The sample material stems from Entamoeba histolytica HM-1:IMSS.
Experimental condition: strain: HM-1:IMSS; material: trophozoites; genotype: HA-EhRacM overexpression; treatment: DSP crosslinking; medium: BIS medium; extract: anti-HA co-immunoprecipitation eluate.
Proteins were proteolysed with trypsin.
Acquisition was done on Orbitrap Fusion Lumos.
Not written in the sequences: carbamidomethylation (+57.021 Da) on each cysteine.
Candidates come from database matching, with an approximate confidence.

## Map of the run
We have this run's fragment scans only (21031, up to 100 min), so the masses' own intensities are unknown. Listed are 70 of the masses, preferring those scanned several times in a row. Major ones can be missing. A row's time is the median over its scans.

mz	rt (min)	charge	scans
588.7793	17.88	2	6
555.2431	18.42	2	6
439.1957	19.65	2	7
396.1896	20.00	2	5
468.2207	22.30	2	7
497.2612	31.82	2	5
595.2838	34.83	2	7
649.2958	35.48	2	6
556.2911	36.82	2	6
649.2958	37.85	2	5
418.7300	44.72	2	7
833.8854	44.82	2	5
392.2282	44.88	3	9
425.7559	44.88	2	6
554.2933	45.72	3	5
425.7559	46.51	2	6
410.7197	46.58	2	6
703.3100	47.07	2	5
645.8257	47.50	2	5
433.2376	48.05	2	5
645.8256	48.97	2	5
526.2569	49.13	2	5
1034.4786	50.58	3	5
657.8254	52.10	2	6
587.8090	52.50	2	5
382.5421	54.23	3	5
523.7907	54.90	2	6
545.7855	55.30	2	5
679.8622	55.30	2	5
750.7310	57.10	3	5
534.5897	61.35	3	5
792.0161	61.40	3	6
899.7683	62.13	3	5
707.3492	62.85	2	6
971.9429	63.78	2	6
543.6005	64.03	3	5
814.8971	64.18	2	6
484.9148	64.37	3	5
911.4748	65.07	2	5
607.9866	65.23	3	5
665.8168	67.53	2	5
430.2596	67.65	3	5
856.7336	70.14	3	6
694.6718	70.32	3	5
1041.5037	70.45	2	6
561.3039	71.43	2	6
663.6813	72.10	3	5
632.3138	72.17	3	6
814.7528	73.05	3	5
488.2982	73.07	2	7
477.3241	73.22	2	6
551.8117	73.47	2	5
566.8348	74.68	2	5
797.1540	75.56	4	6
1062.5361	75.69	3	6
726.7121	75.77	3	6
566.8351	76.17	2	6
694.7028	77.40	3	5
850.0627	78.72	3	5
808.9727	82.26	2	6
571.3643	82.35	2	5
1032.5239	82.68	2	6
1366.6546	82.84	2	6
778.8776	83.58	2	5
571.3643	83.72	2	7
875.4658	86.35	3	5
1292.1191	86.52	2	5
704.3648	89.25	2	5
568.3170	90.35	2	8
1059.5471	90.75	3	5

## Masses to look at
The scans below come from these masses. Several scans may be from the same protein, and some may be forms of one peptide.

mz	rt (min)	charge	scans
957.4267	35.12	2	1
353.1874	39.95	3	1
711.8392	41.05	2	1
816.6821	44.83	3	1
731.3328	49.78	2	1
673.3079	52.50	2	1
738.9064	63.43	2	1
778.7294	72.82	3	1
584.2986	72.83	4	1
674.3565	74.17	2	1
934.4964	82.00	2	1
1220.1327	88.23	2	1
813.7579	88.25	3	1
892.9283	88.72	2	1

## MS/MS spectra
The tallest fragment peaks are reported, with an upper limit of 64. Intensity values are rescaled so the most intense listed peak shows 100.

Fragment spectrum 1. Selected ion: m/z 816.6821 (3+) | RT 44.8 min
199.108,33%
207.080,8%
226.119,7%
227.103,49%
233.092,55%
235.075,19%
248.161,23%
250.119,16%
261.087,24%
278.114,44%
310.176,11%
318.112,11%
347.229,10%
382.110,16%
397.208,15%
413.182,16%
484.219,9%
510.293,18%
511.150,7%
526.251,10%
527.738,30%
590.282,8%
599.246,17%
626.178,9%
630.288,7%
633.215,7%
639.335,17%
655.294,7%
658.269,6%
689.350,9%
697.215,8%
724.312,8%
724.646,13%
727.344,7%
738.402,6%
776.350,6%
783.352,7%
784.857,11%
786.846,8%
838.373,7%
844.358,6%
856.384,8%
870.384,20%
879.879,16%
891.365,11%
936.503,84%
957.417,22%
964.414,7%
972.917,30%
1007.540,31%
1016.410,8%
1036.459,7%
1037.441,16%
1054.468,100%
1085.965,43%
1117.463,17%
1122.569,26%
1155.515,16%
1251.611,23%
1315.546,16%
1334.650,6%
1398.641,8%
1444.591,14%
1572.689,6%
Candidates, best first: {"YNPEWADKECTPSSQEESYK": "very strong"}
Ion assignments: y3++ 199.108; internal PE 227.103; a2+ 250.119; b2-NH3+ 261.087; b2+ 278.114; y2+ 310.176; y3+ 397.208; internal PEW 413.182; internal PEWA 484.219; y4+ 526.251; y9++ 527.738; internal PEWAD 599.246; y5+ 655.294; internal PSSQEE 658.269; y18+++ 724.312; y18+++ iso1 724.646; internal PEWADK 727.344; y6+ 783.352; y13++ 786.846; y14++ 844.358; y7+ 870.384; y15++ 879.879; y8+ 957.417; y16++ 972.917; y9-H2O+ 1036.459; y17++ 1037.441; y9+ 1054.468; y18++ 1085.965; y10+ 1155.515; y11+ 1315.546; y12+ 1444.591; y13+ 1572.689
Probable co-eluting peptide: M[Oxidation]SM[Oxidation]EDAPTVEYVTK/2 at m/z 816.86, with b2+ 235.075; y2+ 248.161; y3+ 347.229; b3+ 382.110; y4+ 510.293; b4+ 511.150; b5+ 626.178; y5+ 639.335; b6+ 697.215; y6+ 738.402; y8+ 936.503; y9+ 1007.540; y10+ 1122.569; y11+ 1251.611; y12+ 1398.641

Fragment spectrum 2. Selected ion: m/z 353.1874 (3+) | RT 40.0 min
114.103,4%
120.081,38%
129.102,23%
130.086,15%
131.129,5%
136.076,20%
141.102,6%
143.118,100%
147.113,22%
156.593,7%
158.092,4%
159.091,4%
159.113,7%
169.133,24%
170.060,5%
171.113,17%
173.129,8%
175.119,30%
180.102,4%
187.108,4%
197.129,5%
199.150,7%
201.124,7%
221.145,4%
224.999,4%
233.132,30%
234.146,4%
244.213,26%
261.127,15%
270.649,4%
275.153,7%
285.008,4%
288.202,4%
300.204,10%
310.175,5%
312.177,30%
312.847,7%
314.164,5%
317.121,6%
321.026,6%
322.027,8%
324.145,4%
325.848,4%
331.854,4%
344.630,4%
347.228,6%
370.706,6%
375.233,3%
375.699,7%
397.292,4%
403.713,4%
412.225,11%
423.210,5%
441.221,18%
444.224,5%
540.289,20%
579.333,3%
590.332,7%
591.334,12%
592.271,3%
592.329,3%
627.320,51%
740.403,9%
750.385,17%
Candidates, best first: {"GLM[Oxidation]LSVEHR": "very strong"}
Ion assignments: a2+ 143.118; y2++ 156.593; y1-NH3+ 158.092; internal SV-CO 159.113; b2+ 171.113; internal LS-CO 173.129; y1+ 175.119; internal SV 187.108; internal LS 201.124; internal LM[Oxidation]-CO 233.132; internal LM[Oxidation] 261.127; y4++ 270.649; y2+ 312.177; y5++ 314.164; precursor-CH4SO+++ 331.854; y6++ 370.706; y7-CH4SO++ 412.225; y3-H2O+ 423.210; y3+ 441.221; y7++ 444.224; y4+ 540.289; y5+ 627.320; y6+ 740.403

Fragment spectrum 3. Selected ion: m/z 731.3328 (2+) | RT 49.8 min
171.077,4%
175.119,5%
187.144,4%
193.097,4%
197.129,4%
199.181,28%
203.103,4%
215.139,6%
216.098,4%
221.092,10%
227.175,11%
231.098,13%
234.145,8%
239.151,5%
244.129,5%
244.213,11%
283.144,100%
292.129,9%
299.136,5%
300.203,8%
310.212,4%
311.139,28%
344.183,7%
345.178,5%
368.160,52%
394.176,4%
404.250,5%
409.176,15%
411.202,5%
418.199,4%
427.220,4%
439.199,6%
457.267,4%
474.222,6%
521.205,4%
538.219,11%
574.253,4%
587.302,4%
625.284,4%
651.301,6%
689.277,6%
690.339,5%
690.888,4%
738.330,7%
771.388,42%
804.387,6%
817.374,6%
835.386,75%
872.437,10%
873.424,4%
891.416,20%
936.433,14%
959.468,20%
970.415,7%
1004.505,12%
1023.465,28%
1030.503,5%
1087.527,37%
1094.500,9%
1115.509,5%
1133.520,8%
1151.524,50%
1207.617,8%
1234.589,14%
Candidates, best first: {"FYGASTPSLEM[Oxidation]DK": "very strong"}
Ion assignments: internal YG-CO 193.097; internal GAS 216.098; internal YG 221.092; y2-H2O+ 244.129; a2+ 283.144; internal YGA 292.129; b2+ 311.139; y3-CH4SO+ 345.178; b3+ 368.160; y3+ 409.176; a4+ 411.202; y7++ 418.199; internal PSLE 427.220; b4+ 439.199; y4-CH4SO+ 474.222; y4+ 538.219; internal PSLEM[Oxidation] 574.253; y5-CH4SO+ 587.302; y5+ 651.301; internal PSLEM[Oxidation]D 689.277; y6+ 738.330; y7-CH4SO+ 771.388; y7-H2O+ 817.374; y7+ 835.386; y8-CH4SO+ 872.437; y8+ 936.433; y9-CH4SO+ 959.468; y9+ 1023.465; y10-CH4SO+ 1030.503; y11-CH4SO+ 1087.527; y10+ 1094.500; y11-H2O+ 1133.520; y11+ 1151.524

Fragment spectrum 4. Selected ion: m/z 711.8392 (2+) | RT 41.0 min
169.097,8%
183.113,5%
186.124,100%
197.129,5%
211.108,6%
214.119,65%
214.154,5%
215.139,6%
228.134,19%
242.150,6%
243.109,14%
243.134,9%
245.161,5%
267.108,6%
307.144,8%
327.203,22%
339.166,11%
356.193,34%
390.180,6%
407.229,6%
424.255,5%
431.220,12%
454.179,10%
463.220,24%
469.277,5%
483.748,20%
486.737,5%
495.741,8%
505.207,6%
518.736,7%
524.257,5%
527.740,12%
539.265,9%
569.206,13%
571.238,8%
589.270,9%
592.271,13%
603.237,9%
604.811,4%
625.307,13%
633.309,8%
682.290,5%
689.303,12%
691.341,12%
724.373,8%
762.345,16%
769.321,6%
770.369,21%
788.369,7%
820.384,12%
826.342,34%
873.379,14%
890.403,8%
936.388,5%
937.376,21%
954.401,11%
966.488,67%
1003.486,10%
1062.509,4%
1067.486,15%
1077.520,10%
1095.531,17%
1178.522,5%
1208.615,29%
Candidates, best first: {"LNQLQGSIDM[Oxidation]CK": "very strong"}
Ion assignments: b2-NH3+ 211.108; b2+ 228.134; y2+ 307.144; b3-NH3+ 339.166; b3+ 356.193; y3-CH4SO+ 390.180; y3+ 454.179; b4+ 469.277; y4-CH4SO+ 505.207; y4+ 569.206; y10-H2O++ 589.270; y5+ 682.290; y7-CH4SO+ 762.345; y6+ 769.321; y7+ 826.342; y8-CH4SO+ 890.403; y8-H2O+ 936.388; y8-NH3+ 937.376; y8+ 954.401; y9-CH4SO+ 1003.486; y9+ 1067.486; y10-NH3+ 1178.522
Probable co-eluting peptide: NVLEPVHEEVEK/2 at m/z 711.37, with b2+ 214.119; b3+ 327.203; y5+ 633.309; y6+ 770.369; y8+ 966.488; y9+ 1095.531; y10+ 1208.615

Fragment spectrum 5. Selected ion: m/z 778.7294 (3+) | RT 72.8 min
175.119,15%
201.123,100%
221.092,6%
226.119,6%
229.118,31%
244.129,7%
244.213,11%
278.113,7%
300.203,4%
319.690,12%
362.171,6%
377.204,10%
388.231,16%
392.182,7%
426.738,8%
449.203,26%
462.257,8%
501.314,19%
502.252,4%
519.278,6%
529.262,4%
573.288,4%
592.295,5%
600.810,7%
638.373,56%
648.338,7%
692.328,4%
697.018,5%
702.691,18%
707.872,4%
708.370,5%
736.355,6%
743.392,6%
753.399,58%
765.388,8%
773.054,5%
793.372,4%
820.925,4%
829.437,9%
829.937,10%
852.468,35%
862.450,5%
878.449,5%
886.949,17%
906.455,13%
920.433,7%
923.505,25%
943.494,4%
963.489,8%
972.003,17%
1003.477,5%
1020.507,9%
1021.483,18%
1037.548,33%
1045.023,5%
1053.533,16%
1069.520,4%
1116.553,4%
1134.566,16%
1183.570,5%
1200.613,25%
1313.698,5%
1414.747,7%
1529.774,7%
Candidates, best first: {"DIYGIDKDTLYNAVDHINVR": "very strong"}
Ion assignments: y1+ 175.119; a2+ 201.123; internal YG 221.092; b2+ 229.118; internal DK 244.129; internal YN 278.113; y5++ 319.690; y6++ 377.204; y3+ 388.231; b3+ 392.182; y7++ 426.738; b4+ 449.203; y8++ 462.257; y4+ 501.314; y9++ 519.278; y10-NH3++ 592.295; y10++ 600.810; y5+ 638.373; y17+++ 648.338; y18+++ 702.691; y12++ 707.872; y12++ iso1 708.370; y6+ 753.399; y13++ 765.388; precursor-NH3+++ 773.054; y14-NH3++ 820.925; y14++ 829.437; y14++ iso1 829.937; y7+ 852.468; y15++ 886.949; b8+ 920.433; y8+ 923.505; y16++ 943.494; y17-NH3++ 963.489; y17++ 972.003; b9-H2O+ 1003.477; b9+ 1021.483; y9+ 1037.548; y18-NH3++ 1045.023; y18++ 1053.533; b10-H2O+ 1116.553; b10+ 1134.566; y10+ 1200.613; y11+ 1313.698; y12+ 1414.747; y13+ 1529.774

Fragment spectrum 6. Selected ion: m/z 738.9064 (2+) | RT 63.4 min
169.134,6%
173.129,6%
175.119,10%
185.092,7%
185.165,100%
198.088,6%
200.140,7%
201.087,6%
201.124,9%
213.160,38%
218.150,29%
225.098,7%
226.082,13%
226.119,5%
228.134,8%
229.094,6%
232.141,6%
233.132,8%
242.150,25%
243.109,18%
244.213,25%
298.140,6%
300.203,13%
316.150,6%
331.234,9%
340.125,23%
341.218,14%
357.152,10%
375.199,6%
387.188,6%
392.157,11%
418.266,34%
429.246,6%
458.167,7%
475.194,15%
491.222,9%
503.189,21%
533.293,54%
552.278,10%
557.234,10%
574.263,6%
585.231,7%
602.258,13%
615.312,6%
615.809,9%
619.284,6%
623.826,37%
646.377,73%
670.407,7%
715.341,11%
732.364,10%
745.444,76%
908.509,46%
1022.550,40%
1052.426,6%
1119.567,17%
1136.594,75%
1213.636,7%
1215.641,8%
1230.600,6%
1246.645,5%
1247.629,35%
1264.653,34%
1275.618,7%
Candidates, best first: {"VLQNNYVIDSLAK": "very strong"}
Ion assignments: a2+ 185.165; y2-H2O+ 200.140; y2-NH3+ 201.124; b2+ 213.160; y2+ 218.150; internal NN 229.094; internal LQ 242.150; internal QN 243.109; internal IDS-H2O 298.140; internal IDS 316.150; y3+ 331.234; b3+ 341.218; internal QNN 357.152; internal DSLA 387.188; internal NNY 392.157; y4+ 418.266; internal NNYV 491.222; y5+ 533.293; b5-NH3+ 552.278; y11-H2O++ 623.826; y6+ 646.377; b6-NH3+ 715.341; b6+ 732.364; y7+ 745.444; y8+ 908.509; y9+ 1022.550; y10-NH3+ 1119.567; y10+ 1136.594; y11-H2O+ 1246.645; y11-NH3+ 1247.629; y11+ 1264.653

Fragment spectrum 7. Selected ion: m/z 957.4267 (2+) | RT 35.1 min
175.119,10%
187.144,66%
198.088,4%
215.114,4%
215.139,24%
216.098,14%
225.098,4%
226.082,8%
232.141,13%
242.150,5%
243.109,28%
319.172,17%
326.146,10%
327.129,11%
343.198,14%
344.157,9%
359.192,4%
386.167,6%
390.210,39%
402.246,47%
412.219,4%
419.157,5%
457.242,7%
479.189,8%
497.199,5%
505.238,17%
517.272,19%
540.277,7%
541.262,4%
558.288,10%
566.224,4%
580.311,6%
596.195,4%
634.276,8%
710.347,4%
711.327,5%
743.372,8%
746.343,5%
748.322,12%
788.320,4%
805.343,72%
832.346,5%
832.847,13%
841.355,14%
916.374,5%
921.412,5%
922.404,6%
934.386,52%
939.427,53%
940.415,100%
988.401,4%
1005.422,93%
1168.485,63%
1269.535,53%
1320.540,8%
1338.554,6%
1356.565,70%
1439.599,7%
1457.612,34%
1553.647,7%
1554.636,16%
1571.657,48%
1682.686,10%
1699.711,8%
Candidates, best first: {"TLQNTSTYAEGNEDASGR": "very strong"}
Ion assignments: y1+ 175.119; a2+ 187.144; internal NT-H2O 198.088; y2-NH3+ 215.114; b2+ 215.139; internal NT 216.098; y2+ 232.141; internal LQ 242.150; internal QN 243.109; y3+ 319.172; internal QNT-H2O 326.146; b3+ 343.198; internal QNT 344.157; y4+ 390.210; b4+ 457.242; y5+ 505.238; b5-H2O+ 540.277; b5-NH3+ 541.262; b5+ 558.288; y6+ 634.276; y7+ 748.322; y8-NH3+ 788.320; y8+ 805.343; y16-H2O++ 841.355; y9-H2O+ 916.374; y9+ 934.386; y10-NH3+ 988.401; y10+ 1005.422; y11+ 1168.485; y12+ 1269.535; y13-H2O+ 1338.554; y13+ 1356.565; y14-H2O+ 1439.599; y14+ 1457.612; y15-H2O+ 1553.647; y15-NH3+ 1554.636; y15+ 1571.657; y16+ 1699.711

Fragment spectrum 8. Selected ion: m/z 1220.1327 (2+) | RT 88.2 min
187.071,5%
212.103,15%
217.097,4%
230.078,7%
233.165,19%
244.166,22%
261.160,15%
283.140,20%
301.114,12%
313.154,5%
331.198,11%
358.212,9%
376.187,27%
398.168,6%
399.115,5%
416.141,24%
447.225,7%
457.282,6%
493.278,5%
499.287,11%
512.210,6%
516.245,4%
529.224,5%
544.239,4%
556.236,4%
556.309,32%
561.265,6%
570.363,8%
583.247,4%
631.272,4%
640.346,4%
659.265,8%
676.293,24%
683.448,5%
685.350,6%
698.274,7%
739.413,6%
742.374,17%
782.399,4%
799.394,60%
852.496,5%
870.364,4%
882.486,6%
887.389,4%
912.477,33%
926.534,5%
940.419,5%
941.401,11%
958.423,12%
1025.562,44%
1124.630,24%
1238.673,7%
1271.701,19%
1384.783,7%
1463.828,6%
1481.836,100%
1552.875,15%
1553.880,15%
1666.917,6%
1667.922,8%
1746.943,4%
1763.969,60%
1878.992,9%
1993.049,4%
Candidates, best first: {"FLDANDPNAPLFVLLGGEGPASPK": "very strong"}
Ion assignments: internal DA 187.071; internal PN 212.103; internal ND 230.078; a2+ 233.165; y2+ 244.166; b2+ 261.160; internal PNA 283.140; internal DAN 301.114; y3+ 331.198; internal PLF 358.212; b3+ 376.187; internal ANDP 398.168; internal DAND 416.141; b4+ 447.225; internal PLFV 457.282; internal PNAPL 493.278; y5+ 499.287; b5-NH3+ 544.239; y6+ 556.309; b5+ 561.265; internal PLFVL 570.363; internal PNAPLF 640.346; b6-NH3+ 659.265; b6+ 676.293; internal PLFVLL 683.448; y7+ 685.350; y8+ 742.374; y9+ 799.394; b8-NH3+ 870.364; y18++ 882.486; b8+ 887.389; y10+ 912.477; b9-H2O+ 940.419; b9-NH3+ 941.401; b9+ 958.423; y11+ 1025.562; y12+ 1124.630; y13+ 1271.701; y14+ 1384.783; y15-H2O+ 1463.828; y15+ 1481.836; y16+ 1552.875; y16+ iso1 1553.880; y17+ 1666.917; y17+ iso1 1667.922; y18-NH3+ 1746.943; y18+ 1763.969; y19+ 1878.992; y20+ 1993.049

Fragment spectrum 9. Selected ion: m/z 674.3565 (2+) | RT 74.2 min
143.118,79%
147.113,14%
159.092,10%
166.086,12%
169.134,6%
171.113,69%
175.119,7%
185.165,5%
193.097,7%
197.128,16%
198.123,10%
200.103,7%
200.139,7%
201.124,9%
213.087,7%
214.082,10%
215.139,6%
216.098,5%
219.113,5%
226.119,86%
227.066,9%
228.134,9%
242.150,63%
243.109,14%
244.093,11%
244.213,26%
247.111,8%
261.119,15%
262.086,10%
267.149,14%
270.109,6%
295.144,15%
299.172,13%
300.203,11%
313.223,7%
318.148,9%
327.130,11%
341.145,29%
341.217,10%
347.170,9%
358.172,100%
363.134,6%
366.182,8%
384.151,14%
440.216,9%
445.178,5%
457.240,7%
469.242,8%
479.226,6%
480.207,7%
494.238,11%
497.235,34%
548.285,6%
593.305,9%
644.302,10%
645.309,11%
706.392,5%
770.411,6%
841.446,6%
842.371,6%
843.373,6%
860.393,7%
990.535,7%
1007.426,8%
Candidates, best first: {"FFAQVLANVPQN": "very strong"}
Ion assignments: y2-H2O+ 243.109; y2-NH3+ 244.093; y2+ 261.119; a2+ 267.149; b2+ 295.144; internal AQV 299.172; y3-NH3+ 341.145; internal QVL 341.217; internal FAQ 347.170; y3+ 358.172; b3+ 366.182; y4-NH3+ 440.216; y4+ 457.240; b4+ 494.238; b5+ 593.305; b6+ 706.392; b9+ 990.535

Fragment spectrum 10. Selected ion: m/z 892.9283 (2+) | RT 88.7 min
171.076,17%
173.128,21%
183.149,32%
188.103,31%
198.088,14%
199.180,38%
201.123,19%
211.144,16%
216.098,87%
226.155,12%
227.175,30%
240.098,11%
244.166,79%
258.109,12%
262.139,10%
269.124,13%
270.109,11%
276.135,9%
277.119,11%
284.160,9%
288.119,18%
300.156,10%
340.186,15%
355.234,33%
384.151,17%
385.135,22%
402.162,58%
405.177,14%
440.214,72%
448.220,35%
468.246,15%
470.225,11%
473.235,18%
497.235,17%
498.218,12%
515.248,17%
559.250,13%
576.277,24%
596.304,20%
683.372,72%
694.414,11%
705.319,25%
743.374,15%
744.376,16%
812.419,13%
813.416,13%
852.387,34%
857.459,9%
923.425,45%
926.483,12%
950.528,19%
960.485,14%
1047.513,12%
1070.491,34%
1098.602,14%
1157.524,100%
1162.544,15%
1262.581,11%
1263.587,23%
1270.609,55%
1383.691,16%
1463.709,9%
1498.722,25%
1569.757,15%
Candidates, best first: {"NTADLLSFAFEQWDK": "very strong"}
Ion assignments: internal LS-CO 173.128; a2+ 188.103; b2-H2O+ 198.088; internal LS 201.123; b2+ 216.098; internal EQ-H2O 240.098; internal EQ 258.109; y2+ 262.139; b3-H2O+ 269.124; b3-NH3+ 270.109; internal FE 277.119; internal TAD 288.119; internal ADL 300.156; b4-H2O+ 384.151; b4-NH3+ 385.135; b4+ 402.162; internal FEQ 405.177; y3+ 448.220; b5-H2O+ 497.235; b5-NH3+ 498.218; b5+ 515.248; y4-NH3+ 559.250; y4+ 576.277; y5+ 705.319; y6+ 852.387; y7+ 923.425; y8+ 1070.491; y9+ 1157.524; y10+ 1270.609; y11+ 1383.691; y12+ 1498.722; y13+ 1569.757
Probable co-eluting peptide: LLQPIEQQFISITDSFEPINDPK/3 at m/z 891.47, with b2+ 227.175; y2+ 244.166; b3+ 355.234; y4+ 473.235; y6+ 683.372; b6+ 694.414; y7+ 812.419; b8+ 950.528; y11+ 1262.581

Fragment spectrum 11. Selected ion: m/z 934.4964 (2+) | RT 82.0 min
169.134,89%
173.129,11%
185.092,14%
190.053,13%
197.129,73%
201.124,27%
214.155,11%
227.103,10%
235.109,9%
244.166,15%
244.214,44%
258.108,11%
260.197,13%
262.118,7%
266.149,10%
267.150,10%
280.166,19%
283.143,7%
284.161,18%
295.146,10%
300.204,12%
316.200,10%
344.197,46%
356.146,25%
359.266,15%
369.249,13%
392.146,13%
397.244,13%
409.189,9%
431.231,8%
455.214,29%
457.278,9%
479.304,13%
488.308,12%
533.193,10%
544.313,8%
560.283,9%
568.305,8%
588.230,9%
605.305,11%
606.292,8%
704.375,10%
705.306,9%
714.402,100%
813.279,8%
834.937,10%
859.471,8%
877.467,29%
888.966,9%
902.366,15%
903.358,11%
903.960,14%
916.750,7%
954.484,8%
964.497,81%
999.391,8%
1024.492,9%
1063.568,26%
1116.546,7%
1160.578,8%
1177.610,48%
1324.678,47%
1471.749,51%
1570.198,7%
Candidates, best first: {"LSPVFFNVSYPEEVIK": "very strong"}
Ion assignments: internal PV-CO 169.134; a2+ 173.129; internal SP 185.092; internal PV 197.129; b2+ 201.124; internal PE 227.103; y2+ 260.197; internal FN 262.118; internal SPV-H2O 266.149; internal FF-CO 267.150; b3-H2O+ 280.166; internal SPV 284.161; internal FF 295.146; internal PVF 344.197; internal PEE 356.146; y3+ 359.266; a4+ 369.249; b4+ 397.244; internal FFN 409.189; internal SPVF 431.231; internal PEEV 455.214; y4+ 488.308; b5+ 544.313; internal PVFFN 605.305; internal PVFFNV 704.375; y6+ 714.402; y7+ 877.467; y8+ 964.497; y9+ 1063.568; y10-NH3+ 1160.578; y10+ 1177.610; y11+ 1324.678; y12+ 1471.749

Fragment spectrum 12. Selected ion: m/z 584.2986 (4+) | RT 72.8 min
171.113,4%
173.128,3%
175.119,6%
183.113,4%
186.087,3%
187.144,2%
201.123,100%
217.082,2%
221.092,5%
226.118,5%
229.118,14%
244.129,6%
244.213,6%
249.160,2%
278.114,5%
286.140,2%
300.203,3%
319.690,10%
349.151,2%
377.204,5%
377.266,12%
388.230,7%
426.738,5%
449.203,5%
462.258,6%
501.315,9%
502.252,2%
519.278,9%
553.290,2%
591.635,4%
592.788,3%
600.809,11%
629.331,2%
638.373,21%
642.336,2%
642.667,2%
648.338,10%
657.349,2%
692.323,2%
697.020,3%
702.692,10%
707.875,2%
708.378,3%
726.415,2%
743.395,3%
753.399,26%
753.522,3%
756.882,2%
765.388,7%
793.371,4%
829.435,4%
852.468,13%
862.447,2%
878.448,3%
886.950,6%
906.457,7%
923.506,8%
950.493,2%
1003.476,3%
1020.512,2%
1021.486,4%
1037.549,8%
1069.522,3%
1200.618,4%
Same neutral mass as scan 5, in a different charge state and at about the same time. Recurring here: that scan's y10+, y10++, y12++, y13++, y14++, y15++, y17+++ and y18+++.
Candidates, best first: {"DIYGIDKDTLYNAVDHINVR": "very strong"}
Ion assignments: internal GI 171.113; y1+ 175.119; internal NA 186.087; a2+ 201.123; internal DT 217.082; internal YG 221.092; b2+ 229.118; internal DK 244.129; internal YN 278.114; internal GID 286.140; y5++ 319.690; internal YNA 349.151; y6++ 377.204; y3+ 388.230; y7++ 426.738; b4+ 449.203; y8++ 462.258; y4+ 501.315; y9++ 519.278; y14+++ 553.290; y15+++ 591.635; y10++ 600.809; y16+++ 629.331; y5+ 638.373; y17+++ 648.338; y11++ 657.349; y18+++ 702.692; y12++ 707.875; y12++ iso1 708.378; y6+ 753.399; y13-NH3++ 756.882; y13++ 765.388; y14++ 829.435; y7+ 852.468; y15++ 886.950; y8+ 923.506; b9-H2O+ 1003.476; b9+ 1021.486; y9+ 1037.549; y10+ 1200.618

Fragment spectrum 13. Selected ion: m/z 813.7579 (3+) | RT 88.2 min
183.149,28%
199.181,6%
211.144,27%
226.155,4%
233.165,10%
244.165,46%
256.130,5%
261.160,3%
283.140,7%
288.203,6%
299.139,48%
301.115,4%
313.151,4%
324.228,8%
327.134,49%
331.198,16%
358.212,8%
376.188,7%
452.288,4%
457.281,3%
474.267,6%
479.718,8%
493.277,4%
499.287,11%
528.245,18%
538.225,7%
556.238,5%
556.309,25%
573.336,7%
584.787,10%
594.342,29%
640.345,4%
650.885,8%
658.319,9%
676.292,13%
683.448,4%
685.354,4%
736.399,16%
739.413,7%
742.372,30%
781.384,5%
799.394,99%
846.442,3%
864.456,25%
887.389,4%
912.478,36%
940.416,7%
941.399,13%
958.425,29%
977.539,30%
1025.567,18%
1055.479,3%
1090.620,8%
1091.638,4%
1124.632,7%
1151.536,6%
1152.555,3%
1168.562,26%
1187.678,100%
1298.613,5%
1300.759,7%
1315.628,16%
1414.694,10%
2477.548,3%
The same neutral mass as scan 8, at another charge and at about the same time. Recurring here: scan 8's y5+, y6+, y7+, y8+, y9+, y10+, y11+ and y12+.
Candidates, best first: {"FLDANDPNAPLFVLLGGEGPASPK": "very strong"}
Ion assignments: internal PL-CO 183.149; internal PL 211.144; y2-H2O+ 226.155; a2+ 233.165; y2+ 244.165; internal PAS 256.130; b2+ 261.160; internal PNA 283.140; internal DAN 301.115; internal GPAS 313.151; y3+ 331.198; internal PLF 358.212; b3+ 376.188; internal PLFV 457.281; internal PNAPL 493.277; y5+ 499.287; y6+ 556.309; internal PNAPLF 640.345; b6+ 676.292; internal PLFVLL 683.448; y7+ 685.354; y8+ 742.372; y9-H2O+ 781.384; y9+ 799.394; b8+ 887.389; y10+ 912.478; b9-H2O+ 940.416; b9-NH3+ 941.399; b9+ 958.425; y11+ 1025.567; b10+ 1055.479; y12+ 1124.632; b11-NH3+ 1151.536; b11+ 1168.562; b12-NH3+ 1298.613; b12+ 1315.628; b13+ 1414.694
Probable co-eluting peptide: YYLPIIQYVGELR/2 at m/z 813.95, with y2+ 288.203; b2+ 327.134; y4+ 474.267; y5+ 573.336; y6+ 736.399; y7+ 864.456; y8+ 977.539; y9+ 1090.620; y10+ 1187.678; y11+ 1300.759

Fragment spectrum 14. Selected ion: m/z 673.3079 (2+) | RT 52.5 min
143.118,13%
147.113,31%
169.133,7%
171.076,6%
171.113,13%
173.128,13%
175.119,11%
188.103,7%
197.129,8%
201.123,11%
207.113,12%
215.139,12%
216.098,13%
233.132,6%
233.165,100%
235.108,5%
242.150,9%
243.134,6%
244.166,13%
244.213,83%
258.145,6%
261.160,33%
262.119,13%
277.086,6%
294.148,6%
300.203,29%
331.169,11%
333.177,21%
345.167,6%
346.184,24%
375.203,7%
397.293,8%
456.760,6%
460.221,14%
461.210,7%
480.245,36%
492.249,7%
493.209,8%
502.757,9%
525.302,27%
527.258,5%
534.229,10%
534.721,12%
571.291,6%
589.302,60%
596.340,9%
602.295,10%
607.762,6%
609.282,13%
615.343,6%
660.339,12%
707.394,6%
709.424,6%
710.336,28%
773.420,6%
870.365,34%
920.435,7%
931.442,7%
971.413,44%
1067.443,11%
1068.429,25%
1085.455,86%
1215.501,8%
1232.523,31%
Candidates, best first: {"IFNTCTEFGEK": "very strong"}
Ion assignments: y1+ 147.113; internal NT-CO 188.103; internal NT 216.098; a2+ 233.165; y2-H2O+ 258.145; b2+ 261.160; internal FN 262.119; y3+ 333.177; b3+ 375.203; y4+ 480.245; y9-H2O++ 534.229; y9-NH3++ 534.721; y10-H2O++ 607.762; y5+ 609.282; y6+ 710.336; y7+ 870.365; y8+ 971.413; y9-H2O+ 1067.443; y9-NH3+ 1068.429; y9+ 1085.455; y10-NH3+ 1215.501; y10+ 1232.523

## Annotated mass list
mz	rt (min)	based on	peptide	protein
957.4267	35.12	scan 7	TLQNTSTYAEGNEDASGR	Serine carboxypeptidase (S28) family protein (C4LU03)
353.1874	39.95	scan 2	GLM[Oxidation]LSVEHR	Serine carboxypeptidase (S28) family protein (C4LU03)
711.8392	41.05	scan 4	LNQLQGSIDM[Oxidation]CK	Serine carboxypeptidase (S28) family protein (C4LU03)
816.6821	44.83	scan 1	YNPEWADKECTPSSQEESYK	Serine carboxypeptidase (S28) family protein (C4LU03)
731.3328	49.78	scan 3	FYGASTPSLEM[Oxidation]DK	Serine carboxypeptidase (S28) family protein (C4LU03)
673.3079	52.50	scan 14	IFNTCTEFGEK	Serine carboxypeptidase (S28) family protein (C4LU03)
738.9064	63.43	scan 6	VLQNNYVIDSLAK	Serine carboxypeptidase (S28) family protein (C4LU03)
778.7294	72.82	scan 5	DIYGIDKDTLYNAVDHINVR	Serine carboxypeptidase (S28) family protein (C4LU03)
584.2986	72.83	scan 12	DIYGIDKDTLYNAVDHINVR	Serine carboxypeptidase (S28) family protein (C4LU03)
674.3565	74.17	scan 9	FFAQVLANVPQN	Serine carboxypeptidase (S28) family protein (C4LU03)
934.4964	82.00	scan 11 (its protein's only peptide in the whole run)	LSPVFFNVSYPEEVIK	RING-type domain-containing protein (C4M001) (rests on one peptide)
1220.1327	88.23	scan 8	FLDANDPNAPLFVLLGGEGPASPK	Serine carboxypeptidase (S28) family protein (C4LU03)
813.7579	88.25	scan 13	FLDANDPNAPLFVLLGGEGPASPK	Serine carboxypeptidase (S28) family protein (C4LU03)
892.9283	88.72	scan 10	NTADLLSFAFEQWDK	Serine carboxypeptidase (S28) family protein (C4LU03)

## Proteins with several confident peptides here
- Scans 1, 2, 3, 4, 5, 6, 7, 8, 9, 10, 12, 13 and 14: 11 peptides of Serine carboxypeptidase (S28) family protein (EHI_068090, C4LU03). These scans cover residues 67-103, 107-128, 212-226, 240-250, 304-341, 368-399 and 469-480 of its 480 residues.